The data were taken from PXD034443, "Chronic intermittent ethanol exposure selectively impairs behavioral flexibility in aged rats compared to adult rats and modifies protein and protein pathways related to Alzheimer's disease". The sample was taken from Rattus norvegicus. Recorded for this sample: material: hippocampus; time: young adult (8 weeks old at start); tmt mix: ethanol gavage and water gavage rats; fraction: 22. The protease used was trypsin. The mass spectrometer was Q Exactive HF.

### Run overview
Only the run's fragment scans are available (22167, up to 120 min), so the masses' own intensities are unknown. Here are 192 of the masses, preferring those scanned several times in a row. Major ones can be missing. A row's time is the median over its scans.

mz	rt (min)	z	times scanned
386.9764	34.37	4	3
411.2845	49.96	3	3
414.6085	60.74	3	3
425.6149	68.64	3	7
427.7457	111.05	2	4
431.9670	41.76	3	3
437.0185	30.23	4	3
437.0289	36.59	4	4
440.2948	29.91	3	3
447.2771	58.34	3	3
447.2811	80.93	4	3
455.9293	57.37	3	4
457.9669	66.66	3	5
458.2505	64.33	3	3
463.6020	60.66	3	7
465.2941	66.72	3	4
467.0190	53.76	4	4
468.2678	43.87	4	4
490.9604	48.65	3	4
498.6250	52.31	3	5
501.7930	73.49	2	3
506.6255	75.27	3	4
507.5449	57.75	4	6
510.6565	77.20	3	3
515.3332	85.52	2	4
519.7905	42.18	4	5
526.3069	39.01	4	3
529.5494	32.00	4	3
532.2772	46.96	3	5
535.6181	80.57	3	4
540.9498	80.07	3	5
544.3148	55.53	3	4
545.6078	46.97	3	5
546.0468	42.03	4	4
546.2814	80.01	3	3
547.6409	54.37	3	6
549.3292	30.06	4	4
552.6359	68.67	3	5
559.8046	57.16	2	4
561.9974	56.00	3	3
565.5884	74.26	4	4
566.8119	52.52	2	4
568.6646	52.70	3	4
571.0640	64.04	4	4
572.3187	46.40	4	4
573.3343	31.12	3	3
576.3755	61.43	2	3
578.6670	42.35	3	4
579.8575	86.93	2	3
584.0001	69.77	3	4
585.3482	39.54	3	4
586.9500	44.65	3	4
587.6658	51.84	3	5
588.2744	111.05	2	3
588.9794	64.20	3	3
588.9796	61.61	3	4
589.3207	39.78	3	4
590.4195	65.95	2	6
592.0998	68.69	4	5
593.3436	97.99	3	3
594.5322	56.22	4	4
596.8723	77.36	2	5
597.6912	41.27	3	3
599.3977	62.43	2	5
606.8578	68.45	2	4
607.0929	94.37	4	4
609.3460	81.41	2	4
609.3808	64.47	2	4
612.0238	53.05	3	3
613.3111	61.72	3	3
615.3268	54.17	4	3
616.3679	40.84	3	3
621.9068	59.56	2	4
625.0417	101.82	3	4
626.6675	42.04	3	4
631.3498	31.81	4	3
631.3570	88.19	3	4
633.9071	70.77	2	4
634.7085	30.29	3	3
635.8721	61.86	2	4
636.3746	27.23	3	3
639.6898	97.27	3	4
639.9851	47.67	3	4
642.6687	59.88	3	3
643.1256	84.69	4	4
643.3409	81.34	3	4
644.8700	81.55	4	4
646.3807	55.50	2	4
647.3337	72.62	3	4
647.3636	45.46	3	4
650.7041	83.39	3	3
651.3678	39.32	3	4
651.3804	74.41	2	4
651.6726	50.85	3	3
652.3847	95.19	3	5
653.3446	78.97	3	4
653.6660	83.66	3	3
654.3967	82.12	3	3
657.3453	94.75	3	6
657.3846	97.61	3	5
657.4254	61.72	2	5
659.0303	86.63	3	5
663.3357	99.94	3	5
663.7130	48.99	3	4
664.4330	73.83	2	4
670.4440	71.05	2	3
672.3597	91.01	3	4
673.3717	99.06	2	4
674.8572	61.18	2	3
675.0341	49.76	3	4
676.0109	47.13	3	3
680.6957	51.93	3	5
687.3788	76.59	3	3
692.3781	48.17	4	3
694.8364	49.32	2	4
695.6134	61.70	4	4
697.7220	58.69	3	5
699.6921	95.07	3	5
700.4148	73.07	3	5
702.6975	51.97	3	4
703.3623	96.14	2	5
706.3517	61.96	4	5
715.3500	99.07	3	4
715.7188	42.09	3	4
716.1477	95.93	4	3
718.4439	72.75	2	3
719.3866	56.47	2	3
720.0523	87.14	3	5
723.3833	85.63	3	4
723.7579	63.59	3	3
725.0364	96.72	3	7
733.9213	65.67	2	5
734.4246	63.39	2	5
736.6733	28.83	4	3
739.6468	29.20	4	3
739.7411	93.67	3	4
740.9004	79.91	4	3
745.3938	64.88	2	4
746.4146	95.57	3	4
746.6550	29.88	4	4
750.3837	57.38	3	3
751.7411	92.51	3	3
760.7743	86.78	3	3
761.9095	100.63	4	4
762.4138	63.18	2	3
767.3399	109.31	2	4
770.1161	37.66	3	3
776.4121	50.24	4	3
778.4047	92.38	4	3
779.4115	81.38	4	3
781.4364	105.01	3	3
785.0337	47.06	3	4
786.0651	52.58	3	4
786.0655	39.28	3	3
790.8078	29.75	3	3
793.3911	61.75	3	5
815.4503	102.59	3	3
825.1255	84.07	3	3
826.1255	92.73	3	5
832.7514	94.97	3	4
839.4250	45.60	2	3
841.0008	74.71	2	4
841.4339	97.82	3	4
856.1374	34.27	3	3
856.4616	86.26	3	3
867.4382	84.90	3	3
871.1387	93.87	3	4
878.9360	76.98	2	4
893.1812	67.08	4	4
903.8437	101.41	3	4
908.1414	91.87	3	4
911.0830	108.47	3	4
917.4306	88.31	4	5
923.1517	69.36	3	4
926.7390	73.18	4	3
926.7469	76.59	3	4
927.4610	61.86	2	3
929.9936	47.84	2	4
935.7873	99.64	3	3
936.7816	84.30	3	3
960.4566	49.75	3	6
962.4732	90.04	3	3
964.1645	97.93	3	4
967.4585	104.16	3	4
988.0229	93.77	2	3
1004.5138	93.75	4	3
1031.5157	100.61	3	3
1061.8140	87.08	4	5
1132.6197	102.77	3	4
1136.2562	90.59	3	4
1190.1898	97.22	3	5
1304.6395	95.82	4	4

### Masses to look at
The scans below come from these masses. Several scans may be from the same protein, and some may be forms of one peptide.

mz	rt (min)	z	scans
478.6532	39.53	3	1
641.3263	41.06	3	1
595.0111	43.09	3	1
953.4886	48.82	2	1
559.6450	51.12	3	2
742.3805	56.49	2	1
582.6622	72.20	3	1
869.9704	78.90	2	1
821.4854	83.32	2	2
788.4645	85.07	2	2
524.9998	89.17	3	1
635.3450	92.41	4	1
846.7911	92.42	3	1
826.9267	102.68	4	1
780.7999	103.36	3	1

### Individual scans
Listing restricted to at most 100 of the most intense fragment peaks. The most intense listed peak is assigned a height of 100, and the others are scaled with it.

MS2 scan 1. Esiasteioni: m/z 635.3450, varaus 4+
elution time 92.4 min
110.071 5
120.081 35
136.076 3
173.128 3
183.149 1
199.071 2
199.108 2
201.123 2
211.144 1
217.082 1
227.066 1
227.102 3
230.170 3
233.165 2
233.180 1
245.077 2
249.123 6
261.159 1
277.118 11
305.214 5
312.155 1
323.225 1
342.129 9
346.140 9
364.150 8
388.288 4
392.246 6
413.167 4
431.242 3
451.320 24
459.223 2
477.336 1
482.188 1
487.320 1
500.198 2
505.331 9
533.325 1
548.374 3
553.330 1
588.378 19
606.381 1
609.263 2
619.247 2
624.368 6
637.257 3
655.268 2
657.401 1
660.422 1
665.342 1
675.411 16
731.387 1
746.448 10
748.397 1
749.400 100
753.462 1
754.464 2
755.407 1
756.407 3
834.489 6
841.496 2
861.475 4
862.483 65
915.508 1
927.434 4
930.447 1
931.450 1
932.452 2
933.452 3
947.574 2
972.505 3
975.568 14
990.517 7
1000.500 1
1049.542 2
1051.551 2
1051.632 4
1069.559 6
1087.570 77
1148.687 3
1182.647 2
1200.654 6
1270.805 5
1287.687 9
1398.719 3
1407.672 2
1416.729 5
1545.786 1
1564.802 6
Peptide: (tmtpro)-SLEDLIFESLPEDASHK(tmtpro)
How sure: 99%
From: Arginyl-tRNA--protein transferase 1 (Ate1, A0A8I6AL43)
What each peak is: b4 at 749.400, y7 at 1087.570, b5 at 862.483, imm F at 120.081, y1 at 451.320, y2 at 588.378, y3 at 675.411, b6 at 975.568, int. FE at 277.118, y4 at 746.448, b2 at 505.331, y9 at 1287.687, int. PED at 342.129, int. FES-H2O at 346.140, int. FES at 364.150, y6 at 990.517, y8 at 1200.654, y7-H2O at 1069.559, int. FE-CO at 249.123, b1 at 392.246, a5 at 834.489, imm H at 110.071, y10 at 1416.729, cleaved tag at 305.214, y5 at 861.475, int. PEDA at 413.167, y10-H2O at 1398.719, int. SL-CO at 173.128, y6-H2O at 972.505, y5^2 at 431.242, int. PE at 227.102, int. PEDASH at 637.257, int. PEDAS at 500.198, int. PE-CO at 199.108, int. IF-CO at 233.165, int. SL at 201.123, int. ES-H2O at 199.071, int. ED at 245.077, a6 at 947.574, y8-H2O at 1182.647, y3-H2O at 657.401, int. ED-H2O at 227.066, int. IF at 261.159, int. LP-CO at 183.149, int. ES at 217.082, a3 at 606.381, b4-H2O at 731.387, b2-H2O at 487.320, y11-H2O at 1545.786, a2 at 477.336, int. LP at 211.144

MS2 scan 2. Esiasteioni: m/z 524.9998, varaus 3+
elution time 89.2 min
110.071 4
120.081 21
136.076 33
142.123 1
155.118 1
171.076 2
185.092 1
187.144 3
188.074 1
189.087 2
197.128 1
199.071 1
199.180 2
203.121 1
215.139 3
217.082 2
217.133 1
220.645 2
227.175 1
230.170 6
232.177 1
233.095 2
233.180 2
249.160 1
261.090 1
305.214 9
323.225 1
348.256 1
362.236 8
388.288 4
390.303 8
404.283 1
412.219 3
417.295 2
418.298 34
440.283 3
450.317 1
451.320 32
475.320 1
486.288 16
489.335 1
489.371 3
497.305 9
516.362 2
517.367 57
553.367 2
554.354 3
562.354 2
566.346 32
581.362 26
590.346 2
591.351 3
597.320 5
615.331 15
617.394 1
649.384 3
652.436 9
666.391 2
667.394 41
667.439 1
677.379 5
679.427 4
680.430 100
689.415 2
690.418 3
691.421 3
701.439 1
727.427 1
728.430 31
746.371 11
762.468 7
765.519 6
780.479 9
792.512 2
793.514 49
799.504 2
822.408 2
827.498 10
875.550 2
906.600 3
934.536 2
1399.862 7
Peptide: (tmtpro)-LVYLLTDK(tmtpro)
How sure: 99%
From: Probable phospholipid-transporting ATPase IIB (Atp9b, D4ABB8)
What each peak is: b3 at 680.430, b2 at 517.367, b4 at 793.514, y3 at 667.394, b1 at 418.298, imm Y at 136.076, y1 at 451.320, y2 at 566.346, a3 at 652.436, cleaved tag at 305.214, y4 at 780.479, a1 at 390.303, y4-H2O at 762.468, a4 at 765.519, b5 at 906.600, a2 at 489.371, int. LT-CO at 187.144, y3-H2O at 649.384, int. LT at 215.139, int. TD at 217.082, int. TD-CO at 189.087, int. LL-CO at 199.180, y5-H2O at 875.550, int. LT-H2O at 197.128, int. TD-H2O at 199.071, int. LL at 227.175

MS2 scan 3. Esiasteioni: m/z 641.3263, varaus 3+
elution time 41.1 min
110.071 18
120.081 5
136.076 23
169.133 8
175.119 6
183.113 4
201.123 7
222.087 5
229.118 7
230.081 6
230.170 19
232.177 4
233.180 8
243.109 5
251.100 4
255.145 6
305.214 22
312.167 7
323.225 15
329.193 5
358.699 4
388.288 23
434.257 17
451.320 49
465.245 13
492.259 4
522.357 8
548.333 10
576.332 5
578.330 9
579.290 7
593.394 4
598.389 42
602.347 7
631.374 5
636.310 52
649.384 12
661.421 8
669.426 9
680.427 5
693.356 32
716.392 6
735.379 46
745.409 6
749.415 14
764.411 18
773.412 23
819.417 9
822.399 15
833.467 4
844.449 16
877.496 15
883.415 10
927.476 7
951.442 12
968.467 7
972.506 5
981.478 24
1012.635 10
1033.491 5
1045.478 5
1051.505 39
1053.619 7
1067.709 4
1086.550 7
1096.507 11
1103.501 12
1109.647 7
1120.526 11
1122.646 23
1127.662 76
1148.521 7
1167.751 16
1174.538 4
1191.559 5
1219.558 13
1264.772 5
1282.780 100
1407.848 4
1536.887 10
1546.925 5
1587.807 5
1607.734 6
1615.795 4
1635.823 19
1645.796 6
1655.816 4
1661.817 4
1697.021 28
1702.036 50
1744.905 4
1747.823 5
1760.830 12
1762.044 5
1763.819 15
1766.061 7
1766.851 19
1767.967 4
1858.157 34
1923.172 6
Peptide: IDK(tmtpro)TDYM(ox)VGSYGPR
How sure: 90%
From: Rho GDP-dissociation inhibitor 1 (Arhgdia, Q5XI73)
What each peak is: y6 at 636.310, y7 at 735.379, y9-CH4SO at 981.478, imm Y at 136.076, cleaved tag at 305.214, b5 at 877.496, y10-CH4SO at 1096.507, b3 at 661.421, y3-NH3 at 312.167, b2 at 229.118, a2 at 201.123, y5 at 579.290, y2-NH3 at 255.145, y1 at 175.119, y9 at 1045.478, y3 at 329.193, y4 at 492.259

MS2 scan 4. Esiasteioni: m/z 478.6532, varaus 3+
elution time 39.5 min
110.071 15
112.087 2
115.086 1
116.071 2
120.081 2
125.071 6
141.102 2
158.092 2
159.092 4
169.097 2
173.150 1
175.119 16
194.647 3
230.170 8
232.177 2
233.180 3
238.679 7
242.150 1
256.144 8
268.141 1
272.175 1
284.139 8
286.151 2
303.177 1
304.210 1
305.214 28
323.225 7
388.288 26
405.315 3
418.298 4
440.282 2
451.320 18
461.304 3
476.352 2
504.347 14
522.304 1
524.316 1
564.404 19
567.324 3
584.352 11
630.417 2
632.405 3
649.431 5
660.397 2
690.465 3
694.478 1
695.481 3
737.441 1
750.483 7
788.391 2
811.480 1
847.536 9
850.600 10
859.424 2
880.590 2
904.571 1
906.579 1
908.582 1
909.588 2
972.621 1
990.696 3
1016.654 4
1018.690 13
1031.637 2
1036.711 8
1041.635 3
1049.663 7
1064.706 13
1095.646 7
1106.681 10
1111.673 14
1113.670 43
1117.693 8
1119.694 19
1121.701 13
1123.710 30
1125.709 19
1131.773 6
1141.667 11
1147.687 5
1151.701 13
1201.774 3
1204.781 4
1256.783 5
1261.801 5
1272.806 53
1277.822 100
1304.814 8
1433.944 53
Peptide: (tmtpro)-LK(tmtpro)PALQR
How sure: 45%
Other possibilities: (tmtpro)-IK(tmtpro)PALQR (confidence 45%)
From: Dysferlin (Dysf, A0A0G2K7B6)
What each peak is (top candidate): prec at 1433.944, cleaved tag at 305.214, y1 at 175.119, b4 at 1018.690, y5 at 584.352, b2 at 850.600, b5 at 1131.773, b1 at 418.298, y6 at 1016.654, a4 at 990.696, y5-NH3 at 567.324, y1-NH3 at 158.092, y2-NH3 at 286.151, imm R-NH3 at 112.087, b6^2 at 630.417, y2 at 303.177

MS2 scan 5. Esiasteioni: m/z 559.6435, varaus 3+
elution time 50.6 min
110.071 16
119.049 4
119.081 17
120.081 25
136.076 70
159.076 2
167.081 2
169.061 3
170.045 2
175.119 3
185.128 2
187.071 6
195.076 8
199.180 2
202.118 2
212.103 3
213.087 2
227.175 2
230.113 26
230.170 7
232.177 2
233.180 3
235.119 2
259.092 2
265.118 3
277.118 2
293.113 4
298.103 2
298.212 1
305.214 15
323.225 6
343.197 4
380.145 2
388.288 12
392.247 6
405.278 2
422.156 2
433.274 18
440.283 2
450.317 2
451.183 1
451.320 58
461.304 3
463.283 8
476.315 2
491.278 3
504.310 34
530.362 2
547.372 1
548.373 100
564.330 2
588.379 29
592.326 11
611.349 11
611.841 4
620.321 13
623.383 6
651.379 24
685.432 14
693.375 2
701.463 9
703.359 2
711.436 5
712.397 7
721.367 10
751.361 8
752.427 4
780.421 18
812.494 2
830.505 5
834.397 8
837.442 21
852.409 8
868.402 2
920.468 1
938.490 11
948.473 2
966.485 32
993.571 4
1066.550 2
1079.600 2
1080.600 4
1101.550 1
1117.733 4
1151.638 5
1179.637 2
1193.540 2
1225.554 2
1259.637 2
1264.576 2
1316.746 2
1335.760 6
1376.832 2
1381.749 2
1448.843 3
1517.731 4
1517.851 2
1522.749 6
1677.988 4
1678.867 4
Peptide: (tmtpro)-QAFEGEYPK(tmtpro)
How sure: 99%
From: Conserved oligomeric Golgi complex subunit 5 (Cog5, A0A8I6G993)
What each peak is: y2 at 548.373, imm Y at 136.076, y1 at 451.320, b2 at 504.310, b6 at 966.485, imm F at 120.081, b3 at 651.379, b5 at 837.442, b1 at 433.274, b4 at 780.421, cleaved tag at 305.214, a6 at 938.490, int. EG at 187.071, a3 at 623.383, y3 at 711.436, int. EY at 293.113, a4 at 752.427, int. EY-CO at 265.118, int. EG-H2O at 169.061, int. FE at 277.118, a2 at 476.315, a1 at 405.278, int. EG-CO at 159.076, y2-H2O at 530.362, b6-H2O at 948.473
Another precursor seems to contribute: (tmtpro)-GEEMTLTC(cam)K(tmtpro), charge 3, m/z 559.63; its peaks: b2 at 491.278, y2 at 611.349, b3 at 620.321, y3 at 712.397, b4 at 751.361, b5 at 852.409

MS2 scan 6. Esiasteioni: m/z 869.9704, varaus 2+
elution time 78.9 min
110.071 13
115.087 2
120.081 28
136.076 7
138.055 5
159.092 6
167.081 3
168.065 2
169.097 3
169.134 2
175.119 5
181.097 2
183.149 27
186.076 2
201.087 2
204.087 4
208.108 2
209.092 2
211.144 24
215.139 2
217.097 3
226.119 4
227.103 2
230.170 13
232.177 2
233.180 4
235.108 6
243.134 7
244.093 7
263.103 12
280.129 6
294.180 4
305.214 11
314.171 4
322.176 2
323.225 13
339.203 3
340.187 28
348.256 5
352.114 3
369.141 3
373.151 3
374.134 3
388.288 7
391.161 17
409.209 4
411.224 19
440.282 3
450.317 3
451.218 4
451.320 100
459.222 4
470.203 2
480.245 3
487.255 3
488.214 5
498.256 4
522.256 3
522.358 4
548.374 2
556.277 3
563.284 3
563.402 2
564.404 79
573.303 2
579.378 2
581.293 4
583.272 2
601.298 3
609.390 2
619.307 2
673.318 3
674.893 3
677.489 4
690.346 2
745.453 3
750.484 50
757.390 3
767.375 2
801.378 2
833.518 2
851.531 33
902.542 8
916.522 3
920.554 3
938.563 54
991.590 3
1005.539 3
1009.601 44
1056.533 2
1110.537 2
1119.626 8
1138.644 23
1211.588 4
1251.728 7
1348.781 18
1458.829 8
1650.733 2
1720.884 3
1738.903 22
Peptide: FDQPLEASTWLK(tmtpro)
How sure: 99%
From: Small ribosomal subunit protein mS29 (Dap3, A0A0G2K264)
What each peak is: y1 at 451.320, y2 at 564.404, y5 at 938.563, y3 at 750.484, y6 at 1009.601, y4 at 851.531, int. PLE at 340.187, imm F at 120.081, int. PL-CO at 183.149, int. PL at 211.144, y7 at 1138.644, int. PLEA at 411.224, y9 at 1348.781, b3 at 391.161, b2 at 263.103, cleaved tag at 305.214, y10-H2O at 1458.829, y8 at 1251.728, int. LE at 243.134, int. DQ at 244.093, imm W at 159.092, a2 at 235.108, b4 at 488.214, int. LEA at 314.171, int. PLEAS at 498.256, int. QP at 226.119, int. QPL at 339.203, y6-H2O at 991.590, y5-H2O at 920.554, b3-NH3 at 374.134, y9^2 at 674.893, b5 at 601.298, b3-H2O at 373.151, int. EA at 201.087, int. PLE-H2O at 322.176, b4-H2O at 470.203, a5 at 573.303, b7 at 801.378, y4-H2O at 833.518, int. LE-CO at 215.139

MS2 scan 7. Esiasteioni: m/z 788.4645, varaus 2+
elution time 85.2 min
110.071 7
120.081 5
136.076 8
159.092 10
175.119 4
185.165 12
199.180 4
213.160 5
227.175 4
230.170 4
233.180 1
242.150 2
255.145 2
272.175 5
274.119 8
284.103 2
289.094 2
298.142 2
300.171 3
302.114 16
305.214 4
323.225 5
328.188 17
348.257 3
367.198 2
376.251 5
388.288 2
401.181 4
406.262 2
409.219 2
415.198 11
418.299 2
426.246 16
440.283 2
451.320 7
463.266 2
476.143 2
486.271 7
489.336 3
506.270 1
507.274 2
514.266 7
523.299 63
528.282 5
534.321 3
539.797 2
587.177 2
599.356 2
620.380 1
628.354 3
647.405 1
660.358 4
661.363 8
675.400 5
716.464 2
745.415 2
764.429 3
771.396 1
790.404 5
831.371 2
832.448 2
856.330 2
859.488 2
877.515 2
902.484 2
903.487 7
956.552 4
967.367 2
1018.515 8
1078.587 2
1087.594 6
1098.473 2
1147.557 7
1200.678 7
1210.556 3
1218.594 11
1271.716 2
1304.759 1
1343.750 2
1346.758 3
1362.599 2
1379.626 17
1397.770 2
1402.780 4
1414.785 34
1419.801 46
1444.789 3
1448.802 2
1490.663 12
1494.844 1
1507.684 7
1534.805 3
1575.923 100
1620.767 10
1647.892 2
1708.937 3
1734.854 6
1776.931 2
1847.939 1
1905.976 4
Peptide: (tmtpro)-AIMGSINSILPR
How sure: 90%
From: Very-long-chain 3-oxoacyl-CoA reductase (Hsd17b12, Q6P7R8)
What each peak is: prec at 1575.923, y11 at 1200.678, y10 at 1087.594, b1 at 376.251, y2 at 272.175, y1 at 175.119, cleaved tag at 305.214, y9 at 956.552, b2 at 489.336, a1 at 348.257, b5 at 764.429, y2-NH3 at 255.145, b8 at 1078.587, b6 at 877.515, b3 at 620.380, b10 at 1304.759

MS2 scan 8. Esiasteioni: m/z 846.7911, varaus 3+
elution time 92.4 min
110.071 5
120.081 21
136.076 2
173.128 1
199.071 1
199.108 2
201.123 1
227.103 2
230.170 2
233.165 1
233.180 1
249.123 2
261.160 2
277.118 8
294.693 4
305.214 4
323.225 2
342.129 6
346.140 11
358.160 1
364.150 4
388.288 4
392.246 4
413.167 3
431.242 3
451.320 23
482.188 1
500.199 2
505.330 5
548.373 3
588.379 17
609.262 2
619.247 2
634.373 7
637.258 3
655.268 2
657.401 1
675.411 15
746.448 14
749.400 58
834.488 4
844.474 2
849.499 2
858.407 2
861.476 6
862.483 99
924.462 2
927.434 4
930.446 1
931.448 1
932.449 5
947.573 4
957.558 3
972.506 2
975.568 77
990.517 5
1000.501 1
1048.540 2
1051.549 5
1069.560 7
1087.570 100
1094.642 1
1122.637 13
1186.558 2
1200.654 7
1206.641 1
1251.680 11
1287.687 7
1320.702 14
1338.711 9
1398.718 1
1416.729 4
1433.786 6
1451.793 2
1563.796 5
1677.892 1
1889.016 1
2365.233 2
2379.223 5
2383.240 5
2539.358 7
Same neutral mass as scan 1, in a different charge state and at about the same time. Shared peaks include scan 1's y4, y5, y5^2, y6, y7, y8, y9 and y10.
Peptide: (tmtpro)-SLEDLIFESLPEDASHK(tmtpro)
How sure: 99%
From: Arginyl-tRNA--protein transferase 1 (Ate1, A0A8I6AL43)
What each peak is: y7 at 1087.570, b5 at 862.483, b6 at 975.568, b4 at 749.400, y1 at 451.320, imm F at 120.081, y2 at 588.379, y3 at 675.411, y4 at 746.448, b9-H2O at 1320.702, b7 at 1122.637, int. FES-H2O at 346.140, b8 at 1251.680, b9 at 1338.711, int. FE at 277.118, y7-H2O at 1069.560, y9 at 1287.687, b3 at 634.373, y8 at 1200.654, b10-H2O at 1433.786, int. PED at 342.129, y5 at 861.476, y6 at 990.517, b2 at 505.330, y11 at 1563.796, imm H at 110.071, y2^2 at 294.693, cleaved tag at 305.214, a6 at 947.573, int. FES at 364.150, b1 at 392.246, y10 at 1416.729, a5 at 834.488, y5^2 at 431.242, int. PEDA at 413.167, int. PEDASH at 637.258, b6-H2O at 957.558, int. PE at 227.103, int. IF at 261.160, y6-H2O at 972.506, int. PEDAS at 500.199, b10 at 1451.793, int. FE-CO at 249.123, b5-H2O at 844.474, int. PE-CO at 199.108, y10-H2O at 1398.718, int. IF-CO at 233.165, a7 at 1094.642, y3-H2O at 657.401, int. LED at 358.160, b12 at 1677.892, int. SL at 201.123, int. SL-CO at 173.128

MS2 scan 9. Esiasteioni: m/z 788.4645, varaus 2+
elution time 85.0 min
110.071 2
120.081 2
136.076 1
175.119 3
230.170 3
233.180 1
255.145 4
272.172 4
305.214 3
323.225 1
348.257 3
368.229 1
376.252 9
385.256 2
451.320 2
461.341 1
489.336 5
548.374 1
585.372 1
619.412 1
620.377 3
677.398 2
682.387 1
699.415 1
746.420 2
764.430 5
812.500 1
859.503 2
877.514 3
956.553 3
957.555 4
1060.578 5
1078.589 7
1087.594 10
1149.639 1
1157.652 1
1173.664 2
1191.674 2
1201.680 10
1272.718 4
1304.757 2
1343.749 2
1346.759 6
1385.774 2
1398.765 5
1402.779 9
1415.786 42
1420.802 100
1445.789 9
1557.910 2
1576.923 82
Same precursor as scan 7 and at about the same time. Recurring here: scan 7's b5, b6, b8, b10, y1, y2, y9 and y10.
Peptide: (tmtpro)-AIMGSINSILPR
How sure: 99%
From: Very-long-chain 3-oxoacyl-CoA reductase (Hsd17b12, Q6P7R8)
What each peak is: y10 at 1087.594, b1 at 376.252, b8 at 1078.589, b2 at 489.336, b5 at 764.430, b8-H2O at 1060.578, y2-NH3 at 255.145, y2 at 272.172, b6 at 877.514, a1 at 348.257, y1 at 175.119, cleaved tag at 305.214, b3 at 620.377, y9 at 956.553, b5-H2O at 746.420, b4 at 677.398, b10 at 1304.757, b6-H2O at 859.503, b9-H2O at 1173.664, b9 at 1191.674, y3 at 385.256, y5 at 585.372, y3-NH3 at 368.229, y6 at 699.415, y6-NH3 at 682.387, a2 at 461.341, y7 at 812.500

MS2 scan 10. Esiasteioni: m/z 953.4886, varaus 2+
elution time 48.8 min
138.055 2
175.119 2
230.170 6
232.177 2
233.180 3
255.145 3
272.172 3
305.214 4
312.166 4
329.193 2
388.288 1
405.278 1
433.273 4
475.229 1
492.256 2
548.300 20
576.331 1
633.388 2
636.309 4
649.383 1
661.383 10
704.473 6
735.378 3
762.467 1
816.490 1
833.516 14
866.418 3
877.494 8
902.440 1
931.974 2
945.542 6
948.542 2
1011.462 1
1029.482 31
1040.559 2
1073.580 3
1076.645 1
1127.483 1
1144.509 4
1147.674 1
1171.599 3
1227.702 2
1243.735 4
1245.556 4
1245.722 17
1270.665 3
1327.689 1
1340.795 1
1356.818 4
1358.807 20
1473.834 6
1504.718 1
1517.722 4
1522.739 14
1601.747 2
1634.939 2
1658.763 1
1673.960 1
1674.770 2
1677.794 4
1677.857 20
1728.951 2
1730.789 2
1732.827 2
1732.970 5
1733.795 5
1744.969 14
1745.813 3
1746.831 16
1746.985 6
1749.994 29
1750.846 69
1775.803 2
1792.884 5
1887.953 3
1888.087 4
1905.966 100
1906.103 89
Against scan 3, the neutral mass is about 15.99 Da lighter. The peaks in common include that scan's b5, y1, y3, y4, y6 and y7. Shifted by that mass: that scan's y9 to 1029.482.
Peptide: IDK(tmtpro)TDYMVGSYGPR
How sure: 99%
From: Rho GDP-dissociation inhibitor 1 (Arhgdia, Q5XI73)
What each peak is: prec at 1905.966, y9 at 1029.482, y12 at 1677.857, b5 at 877.494, y13 at 1792.884, y6 at 636.309, cleaved tag at 305.214, y10 at 1144.509, y11 at 1245.556, y3-NH3 at 312.166, b7 at 1171.599, y2 at 272.172, y2-NH3 at 255.145, y8 at 866.418, y7 at 735.378, b8 at 1270.665, b6 at 1040.559, y1 at 175.119, y3 at 329.193, y4 at 492.256, y4-NH3 at 475.229, b9 at 1327.689, y9-H2O at 1011.462, y10-NH3 at 1127.483, b4 at 762.467

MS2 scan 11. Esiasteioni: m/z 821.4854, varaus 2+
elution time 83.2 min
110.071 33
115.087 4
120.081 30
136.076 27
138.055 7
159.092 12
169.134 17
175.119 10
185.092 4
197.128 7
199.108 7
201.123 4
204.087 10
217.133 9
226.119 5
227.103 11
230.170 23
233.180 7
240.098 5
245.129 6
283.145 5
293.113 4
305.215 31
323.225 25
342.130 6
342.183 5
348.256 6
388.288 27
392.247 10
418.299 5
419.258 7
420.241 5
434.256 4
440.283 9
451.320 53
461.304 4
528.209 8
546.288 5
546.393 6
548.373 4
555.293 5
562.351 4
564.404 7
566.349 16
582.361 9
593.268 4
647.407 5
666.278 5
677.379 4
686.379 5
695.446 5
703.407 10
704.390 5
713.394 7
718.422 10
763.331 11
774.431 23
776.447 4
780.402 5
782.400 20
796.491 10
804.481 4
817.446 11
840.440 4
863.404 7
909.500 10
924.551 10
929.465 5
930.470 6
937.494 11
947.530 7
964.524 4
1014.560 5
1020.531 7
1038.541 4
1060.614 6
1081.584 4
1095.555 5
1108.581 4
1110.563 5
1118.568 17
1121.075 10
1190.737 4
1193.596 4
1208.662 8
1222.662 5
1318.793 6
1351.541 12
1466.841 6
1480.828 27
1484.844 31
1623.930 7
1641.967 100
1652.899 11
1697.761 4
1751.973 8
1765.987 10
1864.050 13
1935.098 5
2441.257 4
Peptide: (tmtpro)-NWIQTIMK(tmtpro)
How sure: 90%
From: Myosin phosphatase Rho-interacting protein (Mprip, Q9ERE6)
What each peak is: prec at 1641.967, y1 at 451.320, cleaved tag at 305.215, imm W at 159.092, y4 at 796.491, y5 at 924.551, b3 at 718.422, y2 at 582.361, b5 at 947.530, b1 at 419.258, b6 at 1060.614, y3 at 695.446

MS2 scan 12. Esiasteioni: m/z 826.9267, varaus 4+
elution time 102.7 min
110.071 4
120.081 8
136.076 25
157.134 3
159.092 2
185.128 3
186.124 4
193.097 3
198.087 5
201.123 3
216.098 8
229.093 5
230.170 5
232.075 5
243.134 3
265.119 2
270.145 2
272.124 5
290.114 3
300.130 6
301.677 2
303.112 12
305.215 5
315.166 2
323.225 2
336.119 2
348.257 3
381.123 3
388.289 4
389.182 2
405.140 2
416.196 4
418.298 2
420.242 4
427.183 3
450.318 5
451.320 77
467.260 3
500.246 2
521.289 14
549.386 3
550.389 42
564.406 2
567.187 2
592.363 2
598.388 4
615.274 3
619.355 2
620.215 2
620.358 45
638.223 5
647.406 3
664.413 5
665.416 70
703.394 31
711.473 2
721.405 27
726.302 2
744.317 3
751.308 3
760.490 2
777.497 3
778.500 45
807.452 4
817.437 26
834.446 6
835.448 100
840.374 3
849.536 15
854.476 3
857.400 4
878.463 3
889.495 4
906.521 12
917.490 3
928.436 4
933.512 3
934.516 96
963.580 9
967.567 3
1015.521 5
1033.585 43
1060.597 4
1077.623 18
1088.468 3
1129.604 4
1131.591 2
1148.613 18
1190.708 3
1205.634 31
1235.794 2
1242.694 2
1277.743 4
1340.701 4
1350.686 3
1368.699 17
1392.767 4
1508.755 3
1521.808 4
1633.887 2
Peptide: (tmtpro)-DTVTNVVDGYC(cam)AALEDSINNALDVK(tmtpro)
How sure: 99%
From: Conserved oligomeric Golgi complex subunit 5 (Cog5, A0A8I6G993)
What each peak is: b5 at 835.448, b6 at 934.516, y1 at 451.320, y3 at 665.416, y4 at 778.500, b3 at 620.358, b7 at 1033.585, y2 at 550.389, b9 at 1205.634, b4-H2O at 703.394, b4 at 721.405, b5-H2O at 817.437, imm Y at 136.076, y7 at 1077.623, b8 at 1148.613, b10 at 1368.699, y5 at 849.536, b2 at 521.289, a6 at 906.521, int. C(cam)AA at 303.112, y6 at 963.580, int. TN at 216.098, int. NNA at 300.130, int. NN at 229.093, int. TN-H2O at 198.087, int. C(cam)A at 232.075, int. VDG at 272.124, cleaved tag at 305.215, y10 at 1392.767, b1 at 420.242, y7-NH3 at 1060.597, a5 at 807.452, y9 at 1277.743, y11 at 1521.808, a10 at 1340.701, int. C(cam)AAL at 416.196, b6-NH3 at 917.490, y8 at 1190.708, int. AL-CO at 157.134, int. LE at 243.134, int. GYC(cam) at 381.123, int. AL at 185.128, int. TV at 201.123, y3-H2O at 647.406, b10-H2O at 1350.686, y4-H2O at 760.490, int. DGY at 336.119, b8-NH3 at 1131.591, a3 at 592.363, int. VTN at 315.166

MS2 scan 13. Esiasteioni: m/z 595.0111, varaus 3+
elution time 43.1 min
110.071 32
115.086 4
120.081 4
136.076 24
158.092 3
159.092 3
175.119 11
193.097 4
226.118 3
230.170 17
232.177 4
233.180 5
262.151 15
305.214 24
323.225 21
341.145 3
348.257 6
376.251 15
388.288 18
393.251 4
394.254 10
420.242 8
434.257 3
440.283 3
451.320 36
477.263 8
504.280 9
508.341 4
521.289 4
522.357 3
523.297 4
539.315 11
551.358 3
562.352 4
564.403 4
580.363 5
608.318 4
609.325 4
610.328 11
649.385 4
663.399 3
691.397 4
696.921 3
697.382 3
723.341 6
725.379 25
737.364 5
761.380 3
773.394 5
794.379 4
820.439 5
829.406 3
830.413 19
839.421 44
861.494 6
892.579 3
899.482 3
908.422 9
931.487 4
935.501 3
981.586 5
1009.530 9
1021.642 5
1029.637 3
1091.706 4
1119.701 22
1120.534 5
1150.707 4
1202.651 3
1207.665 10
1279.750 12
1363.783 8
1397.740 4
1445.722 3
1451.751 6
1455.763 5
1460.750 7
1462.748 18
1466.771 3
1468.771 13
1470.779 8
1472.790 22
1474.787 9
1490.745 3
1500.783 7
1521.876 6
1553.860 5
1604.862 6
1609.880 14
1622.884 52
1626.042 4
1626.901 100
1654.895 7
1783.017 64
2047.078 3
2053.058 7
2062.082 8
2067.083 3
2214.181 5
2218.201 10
Peptide: (tmtpro)-DK(tmtpro)GLQELESR
How sure: 90%
From: Cation-transporting ATPase (Atp13a5, F1MA70)
What each peak is: prec at 1783.017, cleaved tag at 305.214, y2 at 262.151, b6 at 1279.750, y1 at 175.119, y4 at 504.280, b1 at 420.242, y9 at 1363.783, b8 at 1521.876, b5 at 1150.707, y8 at 931.487, y1-NH3 at 158.092, b7^2 at 696.921, y6 at 761.380

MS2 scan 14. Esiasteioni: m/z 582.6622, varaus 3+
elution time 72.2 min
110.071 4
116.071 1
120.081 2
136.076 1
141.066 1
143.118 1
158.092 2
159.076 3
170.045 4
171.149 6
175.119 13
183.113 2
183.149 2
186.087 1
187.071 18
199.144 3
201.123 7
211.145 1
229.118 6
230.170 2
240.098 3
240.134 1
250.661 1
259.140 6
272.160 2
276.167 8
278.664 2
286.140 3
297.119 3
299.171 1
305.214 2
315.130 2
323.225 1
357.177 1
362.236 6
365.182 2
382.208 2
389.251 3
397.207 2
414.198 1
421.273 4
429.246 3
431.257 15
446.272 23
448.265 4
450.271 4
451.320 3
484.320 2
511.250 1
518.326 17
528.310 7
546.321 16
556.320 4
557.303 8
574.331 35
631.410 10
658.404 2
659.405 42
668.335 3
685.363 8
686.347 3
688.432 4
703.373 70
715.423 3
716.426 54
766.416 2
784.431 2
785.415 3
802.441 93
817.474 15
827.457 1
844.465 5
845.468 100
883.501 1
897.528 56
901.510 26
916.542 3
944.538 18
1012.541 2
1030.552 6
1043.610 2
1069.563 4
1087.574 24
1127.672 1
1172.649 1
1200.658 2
Peptide: (tmtpro)-GSPLGEVVEQGLTR
How sure: 99%
From: Small ribosomal subunit protein mS29 (Dap3, A0A0G2K264)
What each peak is: b6 at 845.468, y7 at 802.441, y6 at 703.373, b5 at 716.426, b4 at 659.405, y5 at 574.331, y8 at 901.510, y10 at 1087.574, y4 at 446.272, int. GE at 187.071, b7 at 944.538, a3 at 518.326, b3 at 546.321, b2-H2O at 431.257, a6 at 817.474, y1 at 175.119, a4 at 631.410, y6-H2O at 685.363, y2 at 276.167, y5-NH3 at 557.303, b3-H2O at 528.310, int. EV-CO at 201.123, y9 at 1030.552, int. EV at 229.118, b1 at 362.236, y2-NH3 at 259.140, int. VV-CO at 171.149, a2 at 421.273, a5 at 688.432, y10-H2O at 1069.563, y5-H2O at 556.320, int. GEV at 286.140, y7-NH3 at 785.415, y6-NH3 at 686.347, y3 at 389.251, int. GE-CO at 159.076, int. EQG-H2O at 297.119, int. VV at 199.144, a7 at 916.542, y4-NH3 at 429.246, y1-NH3 at 158.092, int. PLGE at 397.207, cleaved tag at 305.214, int. PL-CO at 183.149, y11 at 1200.658, y5-H2O^2 at 278.664, int. EQG at 315.130, int. GLT at 272.160, b8 at 1043.610, y7-H2O at 784.431, y9-H2O at 1012.541, int. VEQG at 414.198, int. QGL at 299.171, b9 at 1172.649, int. QG at 186.087, int. VEQ at 357.177, y8-H2O at 883.501, b6-H2O at 827.457, int. PL at 211.145

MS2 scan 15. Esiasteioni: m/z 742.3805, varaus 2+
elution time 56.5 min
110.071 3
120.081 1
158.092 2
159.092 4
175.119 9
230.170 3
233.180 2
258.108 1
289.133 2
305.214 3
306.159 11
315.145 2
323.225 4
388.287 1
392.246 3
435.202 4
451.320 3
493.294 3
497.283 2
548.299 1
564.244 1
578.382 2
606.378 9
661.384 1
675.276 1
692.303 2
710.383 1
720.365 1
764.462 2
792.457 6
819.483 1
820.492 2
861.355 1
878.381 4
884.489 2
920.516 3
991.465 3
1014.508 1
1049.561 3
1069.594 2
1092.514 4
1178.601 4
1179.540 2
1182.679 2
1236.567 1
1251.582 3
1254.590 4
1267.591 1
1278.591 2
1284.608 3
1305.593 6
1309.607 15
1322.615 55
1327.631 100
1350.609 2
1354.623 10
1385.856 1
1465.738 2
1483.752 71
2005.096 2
Peptide: (tmtpro)-STLWQEEMR
How sure: 99%
From: Myosin phosphatase Rho-interacting protein (Mprip, Q9ERE6)
What each peak is: prec at 1483.752, y2 at 306.159, b3 at 606.378, y1 at 175.119, b4 at 792.457, y3 at 435.202, y8 at 1092.514, y6 at 878.381, imm W at 159.092, b7 at 1178.601, b6 at 1049.561, cleaved tag at 305.214, b5 at 920.516, y7 at 991.465, b2 at 493.294, b1 at 392.246, y1-NH3 at 158.092, y2-NH3 at 289.133, a4 at 764.462, y5 at 692.303, a3 at 578.382, y4 at 564.244, y6-NH3 at 861.355, y5-NH3 at 675.276

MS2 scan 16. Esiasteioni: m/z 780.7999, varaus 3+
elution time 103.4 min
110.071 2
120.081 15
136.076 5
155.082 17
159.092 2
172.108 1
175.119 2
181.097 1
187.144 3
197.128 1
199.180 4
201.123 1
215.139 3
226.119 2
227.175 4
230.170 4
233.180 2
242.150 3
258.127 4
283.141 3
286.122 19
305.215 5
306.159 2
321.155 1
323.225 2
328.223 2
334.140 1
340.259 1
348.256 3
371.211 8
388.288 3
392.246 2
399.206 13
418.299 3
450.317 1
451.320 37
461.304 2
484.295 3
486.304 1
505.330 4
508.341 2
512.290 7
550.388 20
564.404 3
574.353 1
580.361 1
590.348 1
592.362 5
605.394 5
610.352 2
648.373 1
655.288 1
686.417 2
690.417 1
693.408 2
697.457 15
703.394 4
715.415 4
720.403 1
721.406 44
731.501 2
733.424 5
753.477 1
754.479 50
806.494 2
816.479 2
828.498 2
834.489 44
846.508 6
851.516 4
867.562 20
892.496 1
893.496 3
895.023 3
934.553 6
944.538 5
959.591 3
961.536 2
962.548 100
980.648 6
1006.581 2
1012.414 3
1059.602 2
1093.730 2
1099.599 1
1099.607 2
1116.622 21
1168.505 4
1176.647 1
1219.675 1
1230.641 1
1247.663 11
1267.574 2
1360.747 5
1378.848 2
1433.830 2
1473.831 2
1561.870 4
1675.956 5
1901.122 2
Peptide: (tmtpro)-SLSEIQPGMLLIGFVK(tmtpro)
How sure: 99%
From: Protein RRP5 homolog (Pdcd11, D3ZNI3)
What each peak is: b6 at 962.548, y4 at 754.479, b5 at 834.489, b4 at 721.406, y1 at 451.320, b8 at 1116.622, y2 at 550.388, y5 at 867.562, int. PGM at 286.122, int. PG at 155.082, y3 at 697.457, imm F at 120.081, int. PGML at 399.206, b9 at 1247.663, int. PGMLL at 512.290, a6 at 934.553, y6 at 980.648, b6-H2O at 944.538, b10 at 1360.747, cleaved tag at 305.215, b3 at 592.362, b4-H2O at 703.394, b2 at 505.330, int. LL-CO at 199.180, int. LL at 227.175, int. IQ at 242.150, int. QPG at 283.141, a5 at 806.494, b1 at 392.246, b5-H2O at 816.479, b7 at 1059.602, int. QP at 226.119, a4 at 693.408, y10 at 1378.848, y7 at 1093.730, b11 at 1473.831, a9 at 1219.675, b9-NH3 at 1230.641, b8-NH3 at 1099.599, int. LS at 201.123, b3-H2O at 574.353, int. LLI at 340.259

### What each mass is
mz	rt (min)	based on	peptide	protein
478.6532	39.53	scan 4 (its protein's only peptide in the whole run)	(tmtpro)-LK(tmtpro)PALQR (I or L uncertain)	Dysf (rests on one peptide)
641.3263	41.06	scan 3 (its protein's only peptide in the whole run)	IDK(tmtpro)TDYM(ox)VGSYGPR	Arhgdia (rests on one peptide)
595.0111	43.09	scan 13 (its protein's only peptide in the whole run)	(tmtpro)-DK(tmtpro)GLQELESR	Atp13a5 (rests on one peptide)
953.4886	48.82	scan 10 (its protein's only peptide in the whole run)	IDK(tmtpro)TDYMVGSYGPR	Arhgdia (rests on one peptide)
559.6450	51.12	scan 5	(tmtpro)-QAFEGEYPK(tmtpro)	Cog5
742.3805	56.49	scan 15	(tmtpro)-STLWQEEMR	Mprip
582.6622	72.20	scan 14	(tmtpro)-GSPLGEVVEQGLTR	Dap3
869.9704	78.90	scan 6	FDQPLEASTWLK(tmtpro)	Dap3
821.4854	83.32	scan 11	(tmtpro)-NWIQTIMK(tmtpro)	Mprip
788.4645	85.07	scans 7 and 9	(tmtpro)-AIMGSINSILPR	Hsd17b12
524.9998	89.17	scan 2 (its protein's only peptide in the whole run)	(tmtpro)-LVYLLTDK(tmtpro)	Atp9b (rests on one peptide)
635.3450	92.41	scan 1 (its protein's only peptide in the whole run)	(tmtpro)-SLEDLIFESLPEDASHK(tmtpro)	Ate1 (rests on one peptide)
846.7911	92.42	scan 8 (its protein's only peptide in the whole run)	(tmtpro)-SLEDLIFESLPEDASHK(tmtpro)	Ate1 (rests on one peptide)
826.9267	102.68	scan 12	(tmtpro)-DTVTNVVDGYC(cam)AALEDSINNALDVK(tmtpro)	Cog5
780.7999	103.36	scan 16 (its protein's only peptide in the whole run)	(tmtpro)-SLSEIQPGMLLIGFVK(tmtpro)	Pdcd11 (rests on one peptide)

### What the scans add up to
- Scans 5 and 12: 2 peptides of Conserved oligomeric Golgi complex subunit 5 (Cog5, A0A8I6G993). These scans cover residues 243-267 and 376-384 of its 856 residues.
- Scans 6 and 14: 2 peptides of Small ribosomal subunit protein mS29 (Dap3, A0A0G2K264). These scans cover residues 176-187 and 217-230 of its 412 residues.
- Scans 11 and 15: 2 peptides of Myosin phosphatase Rho-interacting protein (Mprip, Q9ERE6). These scans cover residues 207-215 and 477-484 of its 1029 residues.